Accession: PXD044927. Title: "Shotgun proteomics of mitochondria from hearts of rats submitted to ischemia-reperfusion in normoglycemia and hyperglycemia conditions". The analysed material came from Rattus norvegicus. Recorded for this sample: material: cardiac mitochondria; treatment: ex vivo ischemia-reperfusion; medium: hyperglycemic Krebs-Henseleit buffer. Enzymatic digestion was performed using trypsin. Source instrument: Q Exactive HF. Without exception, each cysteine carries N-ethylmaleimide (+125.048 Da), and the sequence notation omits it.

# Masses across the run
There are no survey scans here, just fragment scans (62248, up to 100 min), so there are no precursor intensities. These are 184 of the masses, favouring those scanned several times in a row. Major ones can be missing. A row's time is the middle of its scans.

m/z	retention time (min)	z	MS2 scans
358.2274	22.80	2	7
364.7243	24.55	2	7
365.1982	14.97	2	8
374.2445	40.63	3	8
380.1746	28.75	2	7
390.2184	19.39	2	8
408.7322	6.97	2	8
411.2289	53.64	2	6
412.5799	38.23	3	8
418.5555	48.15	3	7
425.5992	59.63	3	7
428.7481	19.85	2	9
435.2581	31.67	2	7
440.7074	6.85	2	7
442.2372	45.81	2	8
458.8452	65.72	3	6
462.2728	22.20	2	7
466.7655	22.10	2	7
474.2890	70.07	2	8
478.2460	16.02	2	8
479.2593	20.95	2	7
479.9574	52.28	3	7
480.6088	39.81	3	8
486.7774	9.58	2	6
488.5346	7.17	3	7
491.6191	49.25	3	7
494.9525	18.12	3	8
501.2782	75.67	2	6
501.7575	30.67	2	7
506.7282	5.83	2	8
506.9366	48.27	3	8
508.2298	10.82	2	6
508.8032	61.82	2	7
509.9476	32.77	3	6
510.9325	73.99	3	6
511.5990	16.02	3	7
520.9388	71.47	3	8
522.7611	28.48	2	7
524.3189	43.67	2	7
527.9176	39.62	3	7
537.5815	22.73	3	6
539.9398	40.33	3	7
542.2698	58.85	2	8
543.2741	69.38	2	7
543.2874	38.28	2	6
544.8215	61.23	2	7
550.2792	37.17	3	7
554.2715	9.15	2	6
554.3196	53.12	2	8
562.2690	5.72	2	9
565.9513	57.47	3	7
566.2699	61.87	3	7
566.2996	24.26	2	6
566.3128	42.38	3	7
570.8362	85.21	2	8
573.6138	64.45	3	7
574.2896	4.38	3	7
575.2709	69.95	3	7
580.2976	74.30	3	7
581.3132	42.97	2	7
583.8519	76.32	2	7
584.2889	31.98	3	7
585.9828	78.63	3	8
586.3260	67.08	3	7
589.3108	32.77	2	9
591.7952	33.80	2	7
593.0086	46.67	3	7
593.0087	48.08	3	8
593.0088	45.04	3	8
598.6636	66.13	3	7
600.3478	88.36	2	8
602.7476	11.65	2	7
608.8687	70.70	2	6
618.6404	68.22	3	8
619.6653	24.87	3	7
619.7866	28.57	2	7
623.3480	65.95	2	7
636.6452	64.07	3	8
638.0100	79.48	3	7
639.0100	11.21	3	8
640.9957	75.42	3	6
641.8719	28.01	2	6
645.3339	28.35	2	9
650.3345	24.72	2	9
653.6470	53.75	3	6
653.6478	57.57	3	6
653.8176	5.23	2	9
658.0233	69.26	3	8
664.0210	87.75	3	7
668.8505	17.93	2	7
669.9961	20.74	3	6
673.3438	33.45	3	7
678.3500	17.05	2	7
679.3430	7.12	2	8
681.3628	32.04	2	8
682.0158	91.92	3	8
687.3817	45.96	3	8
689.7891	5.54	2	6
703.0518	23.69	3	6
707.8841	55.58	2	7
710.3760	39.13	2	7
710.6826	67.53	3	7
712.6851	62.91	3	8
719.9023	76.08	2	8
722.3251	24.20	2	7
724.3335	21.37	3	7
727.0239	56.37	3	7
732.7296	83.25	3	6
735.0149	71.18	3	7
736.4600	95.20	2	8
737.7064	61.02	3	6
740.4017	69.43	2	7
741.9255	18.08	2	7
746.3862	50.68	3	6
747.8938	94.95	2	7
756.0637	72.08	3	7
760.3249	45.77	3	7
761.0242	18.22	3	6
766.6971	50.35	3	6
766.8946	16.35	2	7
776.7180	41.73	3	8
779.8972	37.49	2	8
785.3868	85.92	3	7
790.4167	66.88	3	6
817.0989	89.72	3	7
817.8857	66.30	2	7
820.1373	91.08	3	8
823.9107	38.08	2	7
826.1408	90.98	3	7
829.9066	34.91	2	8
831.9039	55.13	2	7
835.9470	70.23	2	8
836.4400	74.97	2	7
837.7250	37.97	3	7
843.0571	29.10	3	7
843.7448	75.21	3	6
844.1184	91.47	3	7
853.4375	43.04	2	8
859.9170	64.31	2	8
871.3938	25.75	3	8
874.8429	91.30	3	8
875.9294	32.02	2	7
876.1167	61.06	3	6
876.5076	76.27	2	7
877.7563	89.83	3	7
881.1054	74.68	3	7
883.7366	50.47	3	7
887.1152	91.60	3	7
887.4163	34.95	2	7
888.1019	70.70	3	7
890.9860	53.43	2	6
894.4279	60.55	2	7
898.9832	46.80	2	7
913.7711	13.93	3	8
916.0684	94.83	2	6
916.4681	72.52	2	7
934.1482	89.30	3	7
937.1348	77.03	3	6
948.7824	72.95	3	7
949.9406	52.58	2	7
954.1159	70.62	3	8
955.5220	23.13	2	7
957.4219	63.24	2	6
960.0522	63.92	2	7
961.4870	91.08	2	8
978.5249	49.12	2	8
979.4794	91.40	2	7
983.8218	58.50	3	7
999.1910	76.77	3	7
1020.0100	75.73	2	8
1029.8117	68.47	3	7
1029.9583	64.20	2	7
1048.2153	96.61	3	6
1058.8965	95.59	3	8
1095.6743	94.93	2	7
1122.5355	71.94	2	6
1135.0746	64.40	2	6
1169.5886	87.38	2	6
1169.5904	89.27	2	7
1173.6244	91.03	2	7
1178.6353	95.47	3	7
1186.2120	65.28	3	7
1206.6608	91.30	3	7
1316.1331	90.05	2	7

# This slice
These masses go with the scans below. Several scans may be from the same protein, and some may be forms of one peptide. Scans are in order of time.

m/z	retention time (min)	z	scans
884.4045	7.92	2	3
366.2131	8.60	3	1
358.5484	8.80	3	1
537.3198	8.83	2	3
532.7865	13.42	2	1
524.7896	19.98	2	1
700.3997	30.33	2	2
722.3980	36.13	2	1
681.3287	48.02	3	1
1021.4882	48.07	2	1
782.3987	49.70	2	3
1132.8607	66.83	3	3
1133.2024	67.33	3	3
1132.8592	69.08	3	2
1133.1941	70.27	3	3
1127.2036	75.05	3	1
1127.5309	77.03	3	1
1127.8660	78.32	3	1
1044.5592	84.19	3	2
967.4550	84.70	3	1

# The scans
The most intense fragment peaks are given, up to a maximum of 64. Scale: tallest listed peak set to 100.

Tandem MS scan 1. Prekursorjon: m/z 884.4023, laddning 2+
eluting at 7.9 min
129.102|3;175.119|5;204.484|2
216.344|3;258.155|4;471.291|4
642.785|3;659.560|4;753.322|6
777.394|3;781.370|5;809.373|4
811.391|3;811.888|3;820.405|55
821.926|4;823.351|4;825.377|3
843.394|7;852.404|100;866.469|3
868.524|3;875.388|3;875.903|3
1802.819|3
Sequence: not identified

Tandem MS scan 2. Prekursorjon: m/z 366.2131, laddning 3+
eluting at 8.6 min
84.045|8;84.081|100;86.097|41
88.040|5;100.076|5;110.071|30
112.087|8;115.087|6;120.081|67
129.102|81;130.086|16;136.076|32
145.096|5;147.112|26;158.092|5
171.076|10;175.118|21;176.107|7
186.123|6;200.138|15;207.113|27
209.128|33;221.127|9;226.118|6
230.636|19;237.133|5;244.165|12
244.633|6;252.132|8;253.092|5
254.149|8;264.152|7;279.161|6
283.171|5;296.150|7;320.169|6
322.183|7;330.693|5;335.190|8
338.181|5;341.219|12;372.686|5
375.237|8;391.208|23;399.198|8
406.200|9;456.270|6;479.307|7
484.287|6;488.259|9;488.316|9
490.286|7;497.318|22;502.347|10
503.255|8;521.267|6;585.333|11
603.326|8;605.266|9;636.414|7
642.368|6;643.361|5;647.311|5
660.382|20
Sequence: no confident match

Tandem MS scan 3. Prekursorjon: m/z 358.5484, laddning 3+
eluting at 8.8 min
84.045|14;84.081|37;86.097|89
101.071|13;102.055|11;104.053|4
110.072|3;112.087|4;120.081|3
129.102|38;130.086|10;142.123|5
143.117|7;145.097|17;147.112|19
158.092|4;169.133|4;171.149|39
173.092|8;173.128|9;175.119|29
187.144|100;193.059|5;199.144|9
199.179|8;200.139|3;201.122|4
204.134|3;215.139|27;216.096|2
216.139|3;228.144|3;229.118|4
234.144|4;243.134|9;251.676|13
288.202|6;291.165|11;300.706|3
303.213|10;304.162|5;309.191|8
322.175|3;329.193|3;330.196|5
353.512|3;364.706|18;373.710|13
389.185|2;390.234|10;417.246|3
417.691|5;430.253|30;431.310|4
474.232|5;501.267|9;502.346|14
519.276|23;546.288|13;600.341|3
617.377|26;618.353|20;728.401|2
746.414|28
Sequence: TIIEDAKKR (very strong, 99%)
Source protein: MICOS complex subunit Mic60 (Immt, Q3KR86)
Fragment assignments: 84.045 -> imm(E-H2O), 84.081 -> imm(K-NH3), 86.097 -> imm(L/I), 102.055 -> imm(E), 112.087 -> imm(R-NH3), 158.092 -> y1-NH3, 175.119 -> y1, 187.144 -> a2, 200.139 -> internal AK, 215.139 -> b2, 243.134 -> internal IE, 251.676 -> y4 2+, 303.213 -> y2, 309.191 -> y5 2+, 364.706 -> y6-H2O 2+, 373.710 -> y6 2+, 430.253 -> y7 2+, 431.310 -> y3, 502.346 -> y4, 600.341 -> y5-NH3, 617.377 -> y5, 728.401 -> y6-H2O, 746.414 -> y6

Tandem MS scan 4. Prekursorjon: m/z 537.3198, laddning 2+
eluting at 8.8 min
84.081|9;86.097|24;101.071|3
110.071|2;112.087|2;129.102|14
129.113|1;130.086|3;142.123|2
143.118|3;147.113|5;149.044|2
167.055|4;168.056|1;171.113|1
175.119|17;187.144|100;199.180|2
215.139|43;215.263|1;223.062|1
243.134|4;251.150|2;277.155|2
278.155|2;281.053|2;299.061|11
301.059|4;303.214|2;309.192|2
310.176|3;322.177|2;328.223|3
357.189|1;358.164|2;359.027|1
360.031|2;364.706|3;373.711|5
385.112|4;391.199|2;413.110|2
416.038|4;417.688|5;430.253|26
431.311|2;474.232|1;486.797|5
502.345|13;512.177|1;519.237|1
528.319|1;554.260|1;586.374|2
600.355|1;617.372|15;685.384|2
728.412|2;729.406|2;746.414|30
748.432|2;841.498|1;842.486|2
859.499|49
The same neutral mass as scan 3, in a different charge state and at about the same time. The peaks in common include scan 3's y2, y3, y4, y5, y5 2+, y6, y6 2+ and y7 2+.
Sequence: TIIEDAKKR (very strong, 99%)
Source protein: MICOS complex subunit Mic60 (Immt, Q3KR86)
Fragment assignments: 84.081 -> imm(K-NH3), 86.097 -> imm(L/I), 112.087 -> imm(R-NH3), 129.113 -> imm(R), 175.119 -> y1, 187.144 -> a2, 215.139 -> b2, 243.134 -> internal IE, 303.214 -> y2, 309.192 -> y5 2+, 328.223 -> b3, 364.706 -> y6-H2O 2+, 373.711 -> y6 2+, 430.253 -> y7 2+, 431.311 -> y3, 486.797 -> y8 2+, 502.345 -> y4, 528.319 -> precursor-H2O 2+, 617.372 -> y5, 746.414 -> y6, 859.499 -> y7

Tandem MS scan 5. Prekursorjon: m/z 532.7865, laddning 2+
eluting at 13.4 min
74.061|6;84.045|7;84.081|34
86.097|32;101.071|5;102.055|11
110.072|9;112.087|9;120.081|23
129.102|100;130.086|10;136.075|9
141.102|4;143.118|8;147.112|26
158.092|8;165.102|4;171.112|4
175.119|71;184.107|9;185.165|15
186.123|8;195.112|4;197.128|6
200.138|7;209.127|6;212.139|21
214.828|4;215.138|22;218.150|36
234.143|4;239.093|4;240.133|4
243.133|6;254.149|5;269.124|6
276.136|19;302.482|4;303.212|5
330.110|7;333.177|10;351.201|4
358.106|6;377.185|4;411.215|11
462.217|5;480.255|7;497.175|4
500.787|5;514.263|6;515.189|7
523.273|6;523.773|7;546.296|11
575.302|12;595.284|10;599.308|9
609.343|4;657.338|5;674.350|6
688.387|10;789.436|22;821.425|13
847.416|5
Sequence: M[Oxidation]KTIIEDAK (very strong, 99%)
Source protein: MICOS complex subunit Mic60 (Immt, Q3KR86)
Fragment assignments: 74.061 -> imm(T), 84.045 -> imm(E-H2O), 84.081 -> imm(K-NH3), 86.097 -> imm(L/I), 102.055 -> imm(E), 129.102 -> y1-H2O, 130.086 -> y1-NH3, 147.112 -> y1, 200.138 -> y2-H2O, 212.139 -> b2-CH4SO, 218.150 -> y2, 276.136 -> b2, 333.177 -> y3, 377.185 -> b3, 462.217 -> y4, 500.787 -> precursor-CH4SO 2+, 575.302 -> y5, 688.387 -> y6, 789.436 -> y7, 847.416 -> b7

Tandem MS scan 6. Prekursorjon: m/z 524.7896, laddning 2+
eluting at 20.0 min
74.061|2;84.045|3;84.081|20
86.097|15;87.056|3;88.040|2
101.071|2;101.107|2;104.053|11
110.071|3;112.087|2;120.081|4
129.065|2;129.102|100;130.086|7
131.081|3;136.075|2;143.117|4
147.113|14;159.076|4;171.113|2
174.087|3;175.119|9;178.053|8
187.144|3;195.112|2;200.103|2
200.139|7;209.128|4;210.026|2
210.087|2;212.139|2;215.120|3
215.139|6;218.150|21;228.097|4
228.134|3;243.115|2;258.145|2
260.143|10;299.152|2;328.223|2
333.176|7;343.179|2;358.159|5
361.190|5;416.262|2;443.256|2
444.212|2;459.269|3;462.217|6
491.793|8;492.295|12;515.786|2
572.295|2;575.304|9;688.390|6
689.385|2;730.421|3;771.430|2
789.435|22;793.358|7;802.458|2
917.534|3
Compared with scan 5, the neutral mass is about 15.99 Da lighter. Shared peaks include scan 5's y1, y2, y3, y4, y5, y6 and y7. Moved by the same mass: that scan's b2 to 260.143, b3 to 361.190.
Sequence: MKTIIEDAK (very strong, 99%)
Source protein: MICOS complex subunit Mic60 (Immt, Q3KR86)
Fragment assignments: 74.061 -> imm(T), 84.045 -> imm(E-H2O), 84.081 -> imm(K-NH3), 86.097 -> imm(L/I), 88.040 -> imm(D), 101.107 -> imm(K), 104.053 -> imm(M), 129.102 -> y1-H2O, 130.086 -> y1-NH3, 147.113 -> y1, 200.139 -> y2-H2O, 218.150 -> y2, 243.115 -> b2-NH3, 260.143 -> b2, 328.223 -> internal TII, 333.176 -> y3, 343.179 -> b3-H2O, 358.159 -> internal IED, 361.190 -> b3, 444.212 -> y4-H2O, 459.269 -> y8 2+, 462.217 -> y4, 515.786 -> precursor-H2O 2+, 575.304 -> y5, 688.390 -> y6, 771.430 -> y7-H2O, 789.435 -> y7, 917.534 -> y8

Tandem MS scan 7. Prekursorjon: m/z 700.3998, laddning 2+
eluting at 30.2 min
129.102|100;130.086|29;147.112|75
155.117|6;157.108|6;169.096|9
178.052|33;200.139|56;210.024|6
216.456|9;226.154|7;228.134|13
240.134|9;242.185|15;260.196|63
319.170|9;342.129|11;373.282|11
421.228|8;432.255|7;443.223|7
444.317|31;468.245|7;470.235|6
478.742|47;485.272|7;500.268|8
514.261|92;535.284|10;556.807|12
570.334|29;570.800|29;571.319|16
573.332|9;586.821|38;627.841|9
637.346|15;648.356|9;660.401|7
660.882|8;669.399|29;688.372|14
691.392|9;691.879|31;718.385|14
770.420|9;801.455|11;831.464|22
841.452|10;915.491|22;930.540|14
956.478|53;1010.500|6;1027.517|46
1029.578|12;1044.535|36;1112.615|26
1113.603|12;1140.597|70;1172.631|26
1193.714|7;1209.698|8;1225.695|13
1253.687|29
Sequence: RKAVDEAADALLK (very strong, 99%)
Source protein: MICOS complex subunit Mic60 (Immt, Q3KR86)
Fragment assignments: 129.102 -> y1-H2O, 130.086 -> y1-NH3, 147.112 -> y1, 200.139 -> internal KA, 242.185 -> y2-H2O, 260.196 -> y2, 373.282 -> y3, 421.228 -> b8 2+, 444.317 -> y4, 478.742 -> b9 2+, 514.261 -> b10 2+, 570.334 -> b5, 570.800 -> b11 2+, 691.392 -> precursor-H2O 2+, 691.879 -> precursor-NH3 2+, 770.420 -> b7, 841.452 -> b8, 956.478 -> b9, 1027.517 -> b10, 1140.597 -> b11, 1225.695 -> a12, 1253.687 -> b12
Apparently also in the isolation window: KPM[Oxidation]VVLGSSALQR/2 at m/z 701.40, with 226.154 -> b2, 718.385 -> y7, 831.464 -> y8, 915.491 -> b9, 930.540 -> y9

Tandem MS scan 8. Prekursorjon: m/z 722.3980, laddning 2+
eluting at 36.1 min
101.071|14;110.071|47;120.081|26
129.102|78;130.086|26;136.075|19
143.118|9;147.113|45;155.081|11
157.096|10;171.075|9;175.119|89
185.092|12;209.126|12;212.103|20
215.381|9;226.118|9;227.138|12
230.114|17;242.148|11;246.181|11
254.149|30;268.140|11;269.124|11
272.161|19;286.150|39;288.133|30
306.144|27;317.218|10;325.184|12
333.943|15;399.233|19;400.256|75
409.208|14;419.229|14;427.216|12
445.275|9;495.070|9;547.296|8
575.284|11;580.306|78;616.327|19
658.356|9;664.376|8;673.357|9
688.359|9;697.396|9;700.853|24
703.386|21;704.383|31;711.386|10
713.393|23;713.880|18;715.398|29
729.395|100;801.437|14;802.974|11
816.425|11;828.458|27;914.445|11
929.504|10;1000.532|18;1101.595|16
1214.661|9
Sequence: QTITAQN[Deamidated]AAVQAVK (strong, 90%)
Source protein: MICOS complex subunit Mic60 (Immt, Q3KR86)
Fragment assignments: 101.071 -> a1, 129.102 -> y1-H2O, 130.086 -> y1-NH3, 147.113 -> y1, 212.103 -> b2-H2O, 230.114 -> b2, 242.148 -> internal AAV, 246.181 -> y2, 317.218 -> y3, 325.184 -> b3-H2O, 427.216 -> b4-NH3, 445.275 -> y4, 658.356 -> y13 2+, 713.393 -> precursor-H2O 2+, 713.880 -> precursor-NH3 2+, 801.437 -> y8, 929.504 -> y9, 1000.532 -> y10, 1101.595 -> y11, 1214.661 -> y12

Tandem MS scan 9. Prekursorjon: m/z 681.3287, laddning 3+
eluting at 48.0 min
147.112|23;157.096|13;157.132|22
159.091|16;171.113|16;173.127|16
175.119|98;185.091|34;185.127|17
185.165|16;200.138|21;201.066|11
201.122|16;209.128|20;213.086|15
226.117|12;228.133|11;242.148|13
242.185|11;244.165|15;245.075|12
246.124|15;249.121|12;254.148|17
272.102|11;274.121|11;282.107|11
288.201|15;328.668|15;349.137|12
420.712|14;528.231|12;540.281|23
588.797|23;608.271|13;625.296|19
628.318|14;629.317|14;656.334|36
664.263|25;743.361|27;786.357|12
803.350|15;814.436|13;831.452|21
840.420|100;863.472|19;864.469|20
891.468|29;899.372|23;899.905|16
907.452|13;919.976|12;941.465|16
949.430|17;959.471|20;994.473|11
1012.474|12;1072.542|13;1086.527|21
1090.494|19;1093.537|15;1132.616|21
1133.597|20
Sequence: DPSLDTNSSLATPSPSPEAR (strong, 90%)
Source protein: LIM domain binding 3 (Ldb3, A0A096MJ01)
Fragment assignments: 175.119 -> y1, 185.091 -> a2, 213.086 -> b2, 282.107 -> b3-H2O, 328.668 -> y6 2+, 420.712 -> y8 2+, 528.231 -> b5, 656.334 -> y6, 743.361 -> y7, 840.420 -> y8, 899.372 -> b9-H2O, 941.465 -> y9

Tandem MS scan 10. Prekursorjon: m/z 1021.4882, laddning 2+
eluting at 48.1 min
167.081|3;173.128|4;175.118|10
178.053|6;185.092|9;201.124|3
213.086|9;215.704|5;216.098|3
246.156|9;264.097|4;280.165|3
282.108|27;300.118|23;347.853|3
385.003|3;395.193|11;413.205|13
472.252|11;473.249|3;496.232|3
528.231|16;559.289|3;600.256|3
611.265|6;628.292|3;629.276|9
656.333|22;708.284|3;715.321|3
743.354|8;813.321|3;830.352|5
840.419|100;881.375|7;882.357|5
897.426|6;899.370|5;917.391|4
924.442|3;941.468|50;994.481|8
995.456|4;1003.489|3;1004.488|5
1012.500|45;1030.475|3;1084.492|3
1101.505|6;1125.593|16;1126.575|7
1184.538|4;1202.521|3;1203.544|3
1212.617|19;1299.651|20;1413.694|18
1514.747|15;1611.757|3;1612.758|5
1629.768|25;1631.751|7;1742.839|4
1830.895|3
The same neutral mass as scan 9, in a different charge state and at about the same time. Recurring here: that scan's b2, b5, y1, y6, y7, y8 and y9.
Sequence: DPSLDTNSSLATPSPSPEAR (very strong, 99%)
Source protein: LIM domain binding 3 (Ldb3, A0A096MJ01)
Fragment assignments: 173.128 -> internal SL-CO, 175.118 -> y1, 185.092 -> a2, 201.124 -> internal SL, 213.086 -> b2, 216.098 -> internal TN, 246.156 -> y2, 282.108 -> b3-H2O, 300.118 -> b3, 395.193 -> b4-H2O, 413.205 -> b4, 472.252 -> y4, 528.231 -> b5, 559.289 -> y5, 611.265 -> b6-H2O, 628.292 -> internal PSLDTN, 629.276 -> b6, 656.333 -> y6, 743.354 -> y7, 813.321 -> b8-NH3, 830.352 -> b8, 840.419 -> y8, 899.370 -> b9-H2O, 917.391 -> b9, 924.442 -> y9-NH3, 941.468 -> y9, 994.481 -> y10-H2O, 1012.500 -> y10, 1030.475 -> b10, 1084.492 -> b11-NH3, 1101.505 -> b11, 1125.593 -> y11, 1184.538 -> b12-H2O, 1212.617 -> y12, 1299.651 -> y13, 1413.694 -> y14, 1514.747 -> y15, 1611.757 -> y16-H2O, 1612.758 -> y16-NH3, 1629.768 -> y16, 1742.839 -> y17

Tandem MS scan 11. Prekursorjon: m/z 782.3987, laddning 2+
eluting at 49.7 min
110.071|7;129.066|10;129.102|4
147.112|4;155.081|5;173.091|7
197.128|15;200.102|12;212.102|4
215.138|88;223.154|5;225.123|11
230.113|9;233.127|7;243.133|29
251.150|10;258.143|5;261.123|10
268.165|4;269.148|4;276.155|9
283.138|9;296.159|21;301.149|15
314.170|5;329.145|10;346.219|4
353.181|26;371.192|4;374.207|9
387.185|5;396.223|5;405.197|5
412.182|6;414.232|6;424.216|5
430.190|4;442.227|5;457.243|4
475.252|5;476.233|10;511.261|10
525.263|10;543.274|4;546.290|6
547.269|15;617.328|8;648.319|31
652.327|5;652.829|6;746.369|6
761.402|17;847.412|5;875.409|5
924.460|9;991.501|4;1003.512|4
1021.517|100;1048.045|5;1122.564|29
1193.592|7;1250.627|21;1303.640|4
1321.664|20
Sequence: EIAGATPYITAAEEK (very strong, 99%)
Source protein: MICOS complex subunit Mic60 (Immt, Q3KR86)
Fragment assignments: 129.066 -> internal AG, 129.102 -> y1-H2O, 147.112 -> y1, 155.081 -> internal AT-H2O, 173.091 -> internal AT, 200.102 -> internal AGA, 212.102 -> internal GAT-H2O, 215.138 -> a2, 225.123 -> b2-H2O, 230.113 -> internal GAT, 233.127 -> internal PY-CO, 243.133 -> b2, 258.143 -> y2-H2O, 261.123 -> internal PY, 276.155 -> y2, 296.159 -> b3-H2O, 301.149 -> internal AGAT, 314.170 -> b3, 353.181 -> b4-H2O, 371.192 -> b4, 374.207 -> internal PYI, 387.185 -> y3-H2O, 405.197 -> y3, 414.232 -> a5, 424.216 -> b5-H2O, 442.227 -> b5, 475.252 -> internal TPYI, 476.233 -> y4, 511.261 -> y9 2+, 525.263 -> b6-H2O, 543.274 -> b6, 546.290 -> internal PYITA, 547.269 -> y5, 617.328 -> internal PYITAA, 648.319 -> y6, 652.327 -> y13-H2O 2+, 652.829 -> y13-H2O 2+ isotope, 761.402 -> y7, 924.460 -> y8, 1003.512 -> y9-H2O, 1021.517 -> y9, 1122.564 -> y10, 1193.592 -> y11, 1250.627 -> y12, 1303.640 -> y13-H2O, 1321.664 -> y13

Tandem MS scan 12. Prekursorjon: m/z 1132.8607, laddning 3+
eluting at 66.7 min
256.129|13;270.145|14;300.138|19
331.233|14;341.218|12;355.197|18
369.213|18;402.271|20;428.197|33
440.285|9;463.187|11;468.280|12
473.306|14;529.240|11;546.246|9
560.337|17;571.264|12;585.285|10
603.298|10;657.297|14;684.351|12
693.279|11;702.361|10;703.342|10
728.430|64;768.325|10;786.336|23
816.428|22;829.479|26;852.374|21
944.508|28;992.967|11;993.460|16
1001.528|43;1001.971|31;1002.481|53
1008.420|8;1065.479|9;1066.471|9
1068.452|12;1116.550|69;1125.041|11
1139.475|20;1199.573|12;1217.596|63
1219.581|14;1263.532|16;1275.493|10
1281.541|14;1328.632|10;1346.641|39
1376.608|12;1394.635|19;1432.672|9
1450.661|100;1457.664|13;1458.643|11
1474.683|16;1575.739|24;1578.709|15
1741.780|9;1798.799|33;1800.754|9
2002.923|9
Sequence: ISSVSEVM[Oxidation]TDSELPMAQTQETN[Deamidated]GDTPASAALAK (very strong, 99%)
Source protein: a variant or close relative of MICOS complex subunit Mic60 (Immt, Q3KR86)
Fragment assignments: 256.129 -> internal PAS, 270.145 -> b3-H2O, 300.138 -> internal PMA, 331.233 -> y3, 369.213 -> b4-H2O, 402.271 -> y4, 428.197 -> internal PMAQ, 463.187 -> internal SEVM[Oxidation], 473.306 -> y5, 529.240 -> internal PMAQT, 560.337 -> y6, 585.285 -> b6-H2O, 603.298 -> b6, 657.297 -> internal PMAQTQ, 684.351 -> b7-H2O, 702.361 -> b7, 728.430 -> y8, 829.479 -> y9, 944.508 -> y10, 992.967 -> y20-H2O 2+, 993.460 -> y20-NH3 2+, 1001.528 -> y11, 1001.971 -> y20 2+, 1002.481 -> y20 2+ isotope, 1065.479 -> b10, 1116.550 -> y12, 1199.573 -> y13-H2O, 1217.596 -> y13, 1263.532 -> b12-H2O, 1281.541 -> b12, 1328.632 -> y14-H2O, 1346.641 -> y14, 1376.608 -> b13-H2O, 1394.635 -> b13, 1457.664 -> y15-NH3, 1474.683 -> y15, 1575.739 -> y16, 2002.923 -> y20

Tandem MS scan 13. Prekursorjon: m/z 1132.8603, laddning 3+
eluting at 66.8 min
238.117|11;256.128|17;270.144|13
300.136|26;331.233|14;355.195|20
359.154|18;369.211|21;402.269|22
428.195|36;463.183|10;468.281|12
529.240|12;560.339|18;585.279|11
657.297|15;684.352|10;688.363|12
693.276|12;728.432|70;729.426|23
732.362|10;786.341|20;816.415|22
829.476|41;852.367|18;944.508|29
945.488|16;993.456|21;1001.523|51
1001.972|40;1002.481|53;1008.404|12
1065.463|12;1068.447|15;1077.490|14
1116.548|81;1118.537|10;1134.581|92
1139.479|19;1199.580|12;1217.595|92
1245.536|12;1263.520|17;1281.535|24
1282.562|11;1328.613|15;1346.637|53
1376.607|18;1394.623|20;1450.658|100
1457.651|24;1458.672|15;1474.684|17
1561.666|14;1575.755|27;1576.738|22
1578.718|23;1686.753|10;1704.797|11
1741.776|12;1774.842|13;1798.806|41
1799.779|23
Same precursor as scan 12 and at about the same time. The peaks in common include scan 12's y10, y11, y12, y13, y14, y15, y16 and y20 2+.
Sequence: ISSVSEVM[Oxidation]TDSELPMAQTQETN[Deamidated]GDTPASAALAK (very strong, 99%)
Source protein: a variant or close relative of MICOS complex subunit Mic60 (Immt, Q3KR86)
Fragment assignments: 238.117 -> internal PAS-H2O, 256.128 -> internal PAS, 270.144 -> b3-H2O, 300.136 -> internal PMA, 331.233 -> y3, 359.154 -> internal TQE, 369.211 -> b4-H2O, 402.269 -> y4, 428.195 -> internal PMAQ, 463.183 -> internal SEVM[Oxidation], 529.240 -> internal PMAQT, 560.339 -> y6, 585.279 -> b6-H2O, 657.297 -> internal PMAQTQ, 684.352 -> b7-H2O, 728.432 -> y8, 829.476 -> y9, 944.508 -> y10, 993.456 -> y20-NH3 2+, 1001.523 -> y11, 1001.972 -> y20 2+, 1002.481 -> y20 2+ isotope, 1065.463 -> b10, 1116.548 -> y12, 1199.580 -> y13-H2O, 1217.595 -> y13, 1281.535 -> b12, 1328.613 -> y14-H2O, 1346.637 -> y14, 1376.607 -> b13-H2O, 1394.623 -> b13, 1474.684 -> y15, 1575.755 -> y16, 1774.842 -> y18

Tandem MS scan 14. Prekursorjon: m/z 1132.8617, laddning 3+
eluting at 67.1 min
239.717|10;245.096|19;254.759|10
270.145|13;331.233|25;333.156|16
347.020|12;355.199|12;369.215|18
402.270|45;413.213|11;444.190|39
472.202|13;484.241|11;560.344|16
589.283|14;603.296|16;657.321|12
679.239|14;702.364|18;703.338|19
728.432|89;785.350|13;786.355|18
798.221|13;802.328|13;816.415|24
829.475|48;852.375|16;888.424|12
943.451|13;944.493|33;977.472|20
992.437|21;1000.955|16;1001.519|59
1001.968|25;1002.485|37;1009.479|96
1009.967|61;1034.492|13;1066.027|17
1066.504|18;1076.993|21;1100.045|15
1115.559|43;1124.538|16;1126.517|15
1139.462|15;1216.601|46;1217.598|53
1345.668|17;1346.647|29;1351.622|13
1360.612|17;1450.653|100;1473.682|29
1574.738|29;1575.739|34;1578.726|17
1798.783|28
Sequence: ISSVSEVMTDSELPM[Oxidation]AQTQETN[Deamidated]GDTPASAALAK (weak, 45%) / ISSVSEVMTDSELPM[Oxidation]AQTQ[Deamidated]ETNGDTPASAALAK (very weak, 25%) / ISSVSEVMTDSELPM[Oxidation]AQ[Deamidated]TQETNGDTPASAALAK (very weak, 10%) / ISSVSEVMTDSELPM[Oxidation]AQTQETNGDTPASAALAK with an M+1 precursor (very weak, 5%)
Source protein: a variant or close relative of MICOS complex subunit Mic60 (Immt, Q3KR86)
Fragment assignments, taking the likeliest candidate: 270.145 -> b3-H2O, 331.233 -> y3, 369.215 -> b4-H2O, 402.270 -> y4, 444.190 -> internal PM[Oxidation]AQ, 560.344 -> y6, 603.296 -> b6, 702.364 -> b7, 728.432 -> y8, 829.475 -> y9, 944.493 -> y10, 1000.955 -> y20-H2O 2+, 1001.519 -> y11, 1009.967 -> y20 2+, 1066.504 -> y21 2+, 1217.598 -> y13, 1346.647 -> y14, 1360.612 -> b13-H2O, 1575.739 -> y16

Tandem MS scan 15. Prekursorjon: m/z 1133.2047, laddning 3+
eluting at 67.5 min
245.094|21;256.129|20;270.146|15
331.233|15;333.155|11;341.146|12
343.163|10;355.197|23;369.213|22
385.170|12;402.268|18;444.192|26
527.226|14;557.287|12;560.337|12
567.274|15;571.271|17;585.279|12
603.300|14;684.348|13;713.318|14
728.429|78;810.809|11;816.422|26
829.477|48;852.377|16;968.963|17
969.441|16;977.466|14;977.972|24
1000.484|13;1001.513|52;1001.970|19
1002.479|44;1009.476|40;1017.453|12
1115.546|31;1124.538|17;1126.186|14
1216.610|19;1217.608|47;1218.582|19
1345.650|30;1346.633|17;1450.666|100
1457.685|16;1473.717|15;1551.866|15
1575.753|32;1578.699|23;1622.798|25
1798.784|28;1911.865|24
Sequence: ISSVSEVMTDSELPM[Oxidation]AQTQETNGDTPASAALAK with an M+2 precursor (strong, 90%)
Source protein: a variant or close relative of MICOS complex subunit Mic60 (Immt, Q3KR86)
Fragment assignments: 256.129 -> internal PAS, 270.146 -> b3-H2O, 331.233 -> y3, 369.213 -> b4-H2O, 385.170 -> internal DTPA, 402.268 -> y4, 444.192 -> internal PM[Oxidation]AQ, 560.337 -> y6, 585.279 -> b6-H2O, 603.300 -> b6, 684.348 -> b7-H2O, 728.429 -> y8, 829.477 -> y9, 1000.484 -> y20-H2O 2+, 1001.513 -> y11, 1009.476 -> y20 2+, 1216.610 -> y13, 1217.608 -> y13 isotope, 1345.650 -> y14, 1457.685 -> b14-H2O, 1473.717 -> y15

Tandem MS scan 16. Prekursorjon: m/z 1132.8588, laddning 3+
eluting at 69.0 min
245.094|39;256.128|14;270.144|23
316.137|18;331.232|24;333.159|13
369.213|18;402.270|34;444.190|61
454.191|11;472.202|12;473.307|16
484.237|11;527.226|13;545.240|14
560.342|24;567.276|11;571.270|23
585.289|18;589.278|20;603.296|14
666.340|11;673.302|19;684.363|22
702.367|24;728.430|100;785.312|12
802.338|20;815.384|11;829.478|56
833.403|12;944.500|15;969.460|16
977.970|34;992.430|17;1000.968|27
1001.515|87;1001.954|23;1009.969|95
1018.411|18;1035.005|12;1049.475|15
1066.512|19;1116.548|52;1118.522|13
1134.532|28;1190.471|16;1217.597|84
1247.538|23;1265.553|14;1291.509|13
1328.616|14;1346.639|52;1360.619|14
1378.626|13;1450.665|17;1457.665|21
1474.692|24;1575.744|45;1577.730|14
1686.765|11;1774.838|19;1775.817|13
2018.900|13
Same precursor as scan 13, but 2 min later. A modification may sit on another residue here, which would move the fragments between the two sites. Recurring here: that scan's y10, y11, y12, y13, y14, y15, y16 and y18.
Sequence: ISSVSEVMTDSELPM[Oxidation]AQTQETN[Deamidated]GDTPASAALAK (strong, 95%)
Source protein: a variant or close relative of MICOS complex subunit Mic60 (Immt, Q3KR86)
Fragment assignments: 245.094 -> internal PM[Oxidation], 256.128 -> internal PAS, 270.144 -> b3-H2O, 331.232 -> y3, 369.213 -> b4-H2O, 402.270 -> y4, 444.190 -> internal PM[Oxidation]AQ, 473.307 -> y5, 545.240 -> internal PM[Oxidation]AQT, 560.342 -> y6, 585.289 -> b6-H2O, 603.296 -> b6, 684.363 -> b7-H2O, 702.367 -> b7, 728.430 -> y8, 815.384 -> b8-H2O, 829.478 -> y9, 833.403 -> b8, 944.500 -> y10, 977.970 -> y20-CH4SO 2+, 1000.968 -> y20-H2O 2+, 1001.515 -> y11, 1009.969 -> y20 2+, 1049.475 -> b10, 1066.512 -> y21 2+, 1116.548 -> y12, 1217.597 -> y13, 1247.538 -> b12-H2O, 1265.553 -> b12, 1328.616 -> y14-H2O, 1346.639 -> y14, 1360.619 -> b13-H2O, 1378.626 -> b13, 1457.665 -> b14-H2O, 1474.692 -> y15, 1575.744 -> y16, 1686.765 -> y17-NH3, 1774.838 -> y18

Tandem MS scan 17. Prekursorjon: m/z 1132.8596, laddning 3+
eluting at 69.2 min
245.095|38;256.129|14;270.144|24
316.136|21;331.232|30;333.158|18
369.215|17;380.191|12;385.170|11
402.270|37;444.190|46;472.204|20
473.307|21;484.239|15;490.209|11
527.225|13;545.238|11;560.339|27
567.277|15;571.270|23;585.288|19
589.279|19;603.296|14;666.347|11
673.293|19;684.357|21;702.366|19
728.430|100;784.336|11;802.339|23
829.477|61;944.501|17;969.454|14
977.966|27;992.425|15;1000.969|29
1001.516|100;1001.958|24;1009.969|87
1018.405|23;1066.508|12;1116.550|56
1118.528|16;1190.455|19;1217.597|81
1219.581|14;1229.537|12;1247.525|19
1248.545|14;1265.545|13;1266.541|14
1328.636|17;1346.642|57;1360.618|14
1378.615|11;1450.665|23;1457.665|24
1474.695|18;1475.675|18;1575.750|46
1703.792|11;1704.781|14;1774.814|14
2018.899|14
The same precursor as scan 13, but 2 min later. A modification may sit on another residue here, which would move the fragments between the two sites. Recurring here: scan 13's y10, y11, y12, y13, y14, y15, y16 and y18.
Sequence: ISSVSEVMTDSELPM[Oxidation]AQTQETN[Deamidated]GDTPASAALAK (strong, 95%)
Source protein: a variant or close relative of MICOS complex subunit Mic60 (Immt, Q3KR86)
Fragment assignments: 245.095 -> internal PM[Oxidation], 256.129 -> internal PAS, 270.144 -> b3-H2O, 331.232 -> y3, 369.215 -> b4-H2O, 385.170 -> internal DTPA, 402.270 -> y4, 444.190 -> internal PM[Oxidation]AQ, 473.307 -> y5, 545.238 -> internal PM[Oxidation]AQT, 560.339 -> y6, 585.288 -> b6-H2O, 603.296 -> b6, 673.293 -> internal PM[Oxidation]AQTQ, 684.357 -> b7-H2O, 702.366 -> b7, 728.430 -> y8, 829.477 -> y9, 944.501 -> y10, 977.966 -> y20-CH4SO 2+, 1000.969 -> y20-H2O 2+, 1001.516 -> y11, 1009.969 -> y20 2+, 1066.508 -> y21 2+, 1116.550 -> y12, 1217.597 -> y13, 1247.525 -> b12-H2O, 1265.545 -> b12, 1266.541 -> b12 isotope, 1328.636 -> y14-H2O, 1346.642 -> y14, 1360.618 -> b13-H2O, 1378.615 -> b13, 1457.665 -> b14-H2O, 1474.695 -> y15, 1475.675 -> b14, 1575.750 -> y16, 1703.792 -> y17, 1704.781 -> y17 isotope, 1774.814 -> y18, 2018.899 -> y20

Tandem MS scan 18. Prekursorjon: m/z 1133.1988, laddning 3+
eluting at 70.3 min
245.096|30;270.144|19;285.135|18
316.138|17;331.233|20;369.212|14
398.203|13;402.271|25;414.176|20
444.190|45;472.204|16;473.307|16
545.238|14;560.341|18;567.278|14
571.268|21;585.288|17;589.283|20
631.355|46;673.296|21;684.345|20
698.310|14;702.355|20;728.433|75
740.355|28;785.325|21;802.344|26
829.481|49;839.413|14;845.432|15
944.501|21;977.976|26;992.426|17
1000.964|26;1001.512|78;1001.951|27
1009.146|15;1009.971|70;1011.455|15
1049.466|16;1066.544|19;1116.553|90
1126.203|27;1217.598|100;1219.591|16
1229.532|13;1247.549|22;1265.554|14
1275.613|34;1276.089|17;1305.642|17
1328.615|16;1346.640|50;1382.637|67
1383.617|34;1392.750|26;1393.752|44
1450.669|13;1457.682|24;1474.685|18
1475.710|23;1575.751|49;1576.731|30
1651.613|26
Sequence: ISSVSEVMTDSELPM[Oxidation]AQTQETN[Deamidated]GDTPASAALAK with an M+1 precursor (strong, 90%)
Source protein: a variant or close relative of MICOS complex subunit Mic60 (Immt, Q3KR86)
Fragment assignments: 245.096 -> internal PM[Oxidation], 270.144 -> b3-H2O, 331.233 -> y3, 369.212 -> b4-H2O, 398.203 -> internal PASAA, 402.271 -> y4, 444.190 -> internal PM[Oxidation]AQ, 473.307 -> y5, 545.238 -> internal PM[Oxidation]AQT, 560.341 -> y6, 585.288 -> b6-H2O, 673.296 -> internal PM[Oxidation]AQTQ, 684.345 -> b7-H2O, 702.355 -> b7, 728.433 -> y8, 829.481 -> y9, 944.501 -> y10, 977.976 -> y20-CH4SO 2+, 1000.964 -> y20-H2O 2+, 1001.512 -> y11, 1009.971 -> y20 2+, 1049.466 -> b10, 1116.553 -> y12, 1217.598 -> y13, 1247.549 -> b12-H2O, 1265.554 -> b12, 1328.615 -> y14-H2O, 1346.640 -> y14, 1457.682 -> b14-H2O, 1474.685 -> y15, 1475.710 -> b14, 1575.751 -> y16

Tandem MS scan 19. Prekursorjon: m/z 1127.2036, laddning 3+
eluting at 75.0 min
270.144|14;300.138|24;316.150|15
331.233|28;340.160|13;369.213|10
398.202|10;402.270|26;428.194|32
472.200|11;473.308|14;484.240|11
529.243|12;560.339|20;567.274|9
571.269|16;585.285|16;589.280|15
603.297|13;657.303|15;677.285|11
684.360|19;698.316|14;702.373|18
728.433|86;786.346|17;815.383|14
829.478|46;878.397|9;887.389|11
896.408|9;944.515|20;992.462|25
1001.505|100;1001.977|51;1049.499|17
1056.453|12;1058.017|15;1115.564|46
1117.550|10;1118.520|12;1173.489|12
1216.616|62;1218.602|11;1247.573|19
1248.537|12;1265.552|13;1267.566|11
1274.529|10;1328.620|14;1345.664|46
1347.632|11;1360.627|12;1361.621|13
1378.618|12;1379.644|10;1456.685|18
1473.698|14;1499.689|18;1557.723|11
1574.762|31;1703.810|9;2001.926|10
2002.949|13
Compared with scan 16, the neutral mass is about 16.97 Da lighter. The peaks in common include that scan's b13, y3, y4, y5, y6, y8, y9 and y10. Moved by the same mass, divided by the ion's charge: scan 16's y21 2+ to 1058.017.
Sequence: ISSVSEVMTDSELPMAQTQETNGDTPASAALAK (very strong, 99%)
Source protein: a variant or close relative of MICOS complex subunit Mic60 (Immt, Q3KR86)
Fragment assignments: 270.144 -> b3-H2O, 300.138 -> internal PMA, 316.150 -> internal VSE, 331.233 -> y3, 369.213 -> b4-H2O, 398.202 -> internal PASAA, 402.270 -> y4, 428.194 -> internal PMAQ, 473.308 -> y5, 529.243 -> internal PMAQT, 560.339 -> y6, 585.285 -> b6-H2O, 603.297 -> b6, 657.303 -> internal PMAQTQ, 684.360 -> b7-H2O, 702.373 -> b7, 728.433 -> y8, 815.383 -> b8-H2O, 829.478 -> y9, 944.515 -> y10, 992.462 -> y20-H2O 2+, 1049.499 -> b10, 1058.017 -> y21 2+, 1115.564 -> y12, 1118.520 -> b11-H2O, 1216.616 -> y13, 1265.552 -> b12, 1328.620 -> y14-NH3, 1345.664 -> y14, 1360.627 -> b13-H2O, 1361.621 -> b13-H2O isotope, 1378.618 -> b13, 1456.685 -> y15-NH3, 1473.698 -> y15, 1557.723 -> y16-NH3, 1574.762 -> y16, 2001.926 -> y20

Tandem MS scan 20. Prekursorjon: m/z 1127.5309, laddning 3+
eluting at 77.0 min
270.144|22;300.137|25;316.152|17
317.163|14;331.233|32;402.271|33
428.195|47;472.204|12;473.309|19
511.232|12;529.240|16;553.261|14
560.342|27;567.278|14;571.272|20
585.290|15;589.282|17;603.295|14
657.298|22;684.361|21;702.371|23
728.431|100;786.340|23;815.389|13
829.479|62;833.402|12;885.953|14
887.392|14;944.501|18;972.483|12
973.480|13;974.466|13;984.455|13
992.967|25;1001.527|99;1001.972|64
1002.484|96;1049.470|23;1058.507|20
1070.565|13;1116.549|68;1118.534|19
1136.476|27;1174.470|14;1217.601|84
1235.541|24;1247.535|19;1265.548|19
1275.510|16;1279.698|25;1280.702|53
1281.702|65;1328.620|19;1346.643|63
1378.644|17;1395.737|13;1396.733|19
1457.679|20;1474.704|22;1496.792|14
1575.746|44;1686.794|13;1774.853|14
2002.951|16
Against scan 19, the neutral mass is about 0.98 Da heavier. The peaks in common include that scan's b13, y3, y4, y5, y6, y8, y9 and y10. Moved by the same mass: scan 19's y12 to 1116.549, y13 to 1217.601, y14 to 1346.643, y15 to 1474.704, y16 to 1575.746.
Sequence: ISSVSEVMTDSELPMAQTQETN[Deamidated]GDTPASAALAK (very strong, 99%)
Source protein: a variant or close relative of MICOS complex subunit Mic60 (Immt, Q3KR86)
Fragment assignments: 270.144 -> b3-H2O, 300.137 -> internal PMA, 316.152 -> internal VSE, 331.233 -> y3, 402.271 -> y4, 428.195 -> internal PMAQ, 473.309 -> y5, 560.342 -> y6, 585.290 -> b6-H2O, 603.295 -> b6, 657.298 -> internal PMAQTQ, 684.361 -> b7-H2O, 702.371 -> b7, 728.431 -> y8, 815.389 -> b8-H2O, 829.479 -> y9, 833.402 -> b8, 944.501 -> y10, 992.967 -> y20-H2O 2+, 1001.527 -> y11, 1001.972 -> y20 2+, 1049.470 -> b10, 1058.507 -> y21 2+, 1116.549 -> y12, 1217.601 -> y13, 1247.535 -> b12-H2O, 1265.548 -> b12, 1328.620 -> y14-H2O, 1346.643 -> y14, 1378.644 -> b13, 1457.679 -> b14-H2O, 1474.704 -> y15, 1575.746 -> y16, 1686.794 -> y17-NH3, 1774.853 -> y18, 2002.951 -> y20

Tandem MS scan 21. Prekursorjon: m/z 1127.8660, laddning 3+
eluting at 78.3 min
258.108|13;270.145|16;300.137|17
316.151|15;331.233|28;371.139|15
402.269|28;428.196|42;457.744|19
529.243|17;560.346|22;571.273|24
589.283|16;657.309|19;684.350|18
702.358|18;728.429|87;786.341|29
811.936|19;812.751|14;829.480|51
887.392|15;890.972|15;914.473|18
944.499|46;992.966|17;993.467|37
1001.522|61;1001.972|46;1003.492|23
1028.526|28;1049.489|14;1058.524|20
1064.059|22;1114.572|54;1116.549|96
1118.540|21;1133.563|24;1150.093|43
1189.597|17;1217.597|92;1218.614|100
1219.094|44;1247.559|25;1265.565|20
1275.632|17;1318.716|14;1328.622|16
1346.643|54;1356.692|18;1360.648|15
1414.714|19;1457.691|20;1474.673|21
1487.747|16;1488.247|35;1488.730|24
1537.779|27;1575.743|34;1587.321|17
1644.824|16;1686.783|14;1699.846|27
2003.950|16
Sequence: ISSVSEVMTDSELPMAQTQETN[Deamidated]GDTPASAALAK with an M+1 precursor (strong, 90%)
Source protein: a variant or close relative of MICOS complex subunit Mic60 (Immt, Q3KR86)
Fragment assignments: 258.108 -> internal QE, 270.145 -> b3-H2O, 300.137 -> internal PMA, 316.151 -> internal VSE, 331.233 -> y3, 402.269 -> y4, 428.196 -> internal PMAQ, 529.243 -> internal PMAQT, 560.346 -> y6, 684.350 -> b7-H2O, 702.358 -> b7, 728.429 -> y8, 829.480 -> y9, 944.499 -> y10, 992.966 -> y20-H2O 2+, 993.467 -> y20-NH3 2+, 1001.522 -> y11, 1001.972 -> y20 2+, 1049.489 -> b10, 1058.524 -> y21 2+, 1116.549 -> y12, 1217.597 -> y13, 1247.559 -> b12-H2O, 1265.565 -> b12, 1328.622 -> y14-H2O, 1346.643 -> y14, 1360.648 -> b13-H2O, 1457.691 -> b14-H2O, 1474.673 -> y15, 1575.743 -> y16, 1686.783 -> y17-NH3

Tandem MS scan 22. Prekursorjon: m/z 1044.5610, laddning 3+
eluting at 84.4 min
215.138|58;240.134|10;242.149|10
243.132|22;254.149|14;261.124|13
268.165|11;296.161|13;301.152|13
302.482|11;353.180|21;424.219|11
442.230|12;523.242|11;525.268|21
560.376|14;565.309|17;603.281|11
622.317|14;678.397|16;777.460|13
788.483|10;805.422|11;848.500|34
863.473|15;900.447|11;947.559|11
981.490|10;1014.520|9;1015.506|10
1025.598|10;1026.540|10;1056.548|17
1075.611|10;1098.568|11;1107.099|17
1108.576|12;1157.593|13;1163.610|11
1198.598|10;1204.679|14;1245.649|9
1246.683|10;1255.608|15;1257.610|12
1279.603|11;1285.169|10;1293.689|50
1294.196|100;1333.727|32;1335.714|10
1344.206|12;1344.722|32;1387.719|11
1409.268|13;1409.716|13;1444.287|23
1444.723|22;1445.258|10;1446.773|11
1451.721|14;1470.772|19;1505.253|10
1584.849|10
Sequence: EIAGATPYITAAEEKLHSMIVDLDSVVKK with an M+3 precursor (strong, 90%)
Source protein: MICOS complex subunit Mic60 (Immt, Q3KR86)
Fragment assignments: 215.138 -> a2, 242.149 -> internal IAG, 243.132 -> b2, 296.161 -> b3-H2O, 353.180 -> b4-H2O, 424.219 -> b5-H2O, 442.230 -> b5, 525.268 -> b6-H2O, 560.376 -> y5, 622.317 -> b7-H2O, 788.483 -> y7, 1056.548 -> y19 2+, 1098.568 -> y20-NH3 2+, 1107.099 -> y20 2+, 1163.610 -> y21 2+, 1246.683 -> y11, 1285.169 -> b24 2+, 1293.689 -> y23 2+, 1294.196 -> y23 2+ isotope, 1333.727 -> y12, 1335.714 -> y24-NH3 2+, 1344.206 -> y24 2+, 1470.772 -> y13

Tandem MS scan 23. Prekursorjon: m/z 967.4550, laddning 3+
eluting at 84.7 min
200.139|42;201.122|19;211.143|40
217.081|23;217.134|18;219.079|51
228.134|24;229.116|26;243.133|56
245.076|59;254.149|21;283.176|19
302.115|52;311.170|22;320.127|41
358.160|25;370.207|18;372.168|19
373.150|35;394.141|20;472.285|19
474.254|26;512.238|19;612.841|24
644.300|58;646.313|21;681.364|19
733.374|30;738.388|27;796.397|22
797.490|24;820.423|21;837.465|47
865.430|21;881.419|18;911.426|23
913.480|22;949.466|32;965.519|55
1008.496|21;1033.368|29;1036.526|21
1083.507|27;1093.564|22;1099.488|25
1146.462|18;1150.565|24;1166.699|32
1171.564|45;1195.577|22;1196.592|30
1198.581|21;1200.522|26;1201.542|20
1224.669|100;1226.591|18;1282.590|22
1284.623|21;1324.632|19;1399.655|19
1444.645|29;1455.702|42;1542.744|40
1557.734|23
Sequence: no reliable match

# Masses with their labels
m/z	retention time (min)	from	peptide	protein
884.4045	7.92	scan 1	unlabelled	-
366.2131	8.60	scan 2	unlabelled	-
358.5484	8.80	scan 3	TIIEDAKKR	Immt
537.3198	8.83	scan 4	TIIEDAKKR	Immt
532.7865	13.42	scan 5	M[Oxidation]KTIIEDAK	Immt
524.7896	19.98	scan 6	MKTIIEDAK	Immt
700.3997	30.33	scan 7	RKAVDEAADALLK	Immt
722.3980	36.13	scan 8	QTITAQN[Deamidated]AAVQAVK	Immt
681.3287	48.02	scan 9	DPSLDTNSSLATPSPSPEAR	Ldb3
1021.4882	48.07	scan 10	DPSLDTNSSLATPSPSPEAR	Ldb3
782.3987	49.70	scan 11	EIAGATPYITAAEEK	Immt
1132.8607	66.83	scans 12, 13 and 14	ISSVSEVM[Oxidation]TDSELPMAQTQETN[Deamidated]GDTPASAALAK	a variant or close relative of Immt
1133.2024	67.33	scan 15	ISSVSEVMTDSELPM[Oxidation]AQTQETNGDTPASAALAK with an M+2 precursor	a variant or close relative of Immt
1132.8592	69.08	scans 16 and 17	ISSVSEVMTDSELPM[Oxidation]AQTQETN[Deamidated]GDTPASAALAK	a variant or close relative of Immt
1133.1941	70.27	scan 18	ISSVSEVMTDSELPM[Oxidation]AQTQETN[Deamidated]GDTPASAALAK with an M+1 precursor	a variant or close relative of Immt
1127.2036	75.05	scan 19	ISSVSEVMTDSELPMAQTQETNGDTPASAALAK	a variant or close relative of Immt
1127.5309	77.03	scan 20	ISSVSEVMTDSELPMAQTQETN[Deamidated]GDTPASAALAK	a variant or close relative of Immt
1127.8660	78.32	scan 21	ISSVSEVMTDSELPMAQTQETN[Deamidated]GDTPASAALAK with an M+1 precursor	a variant or close relative of Immt
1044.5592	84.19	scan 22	EIAGATPYITAAEEKLHSMIVDLDSVVKK with an M+3 precursor	Immt
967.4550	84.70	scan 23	unlabelled	-

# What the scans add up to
- Scans 3, 4, 5, 6, 7, 8, 11, 12, 13, 14, 15, 16, 17, 18, 19, 20, 21 and 22: 7 peptides of MICOS complex subunit Mic60 (Immt, Q3KR86) or of its close relatives.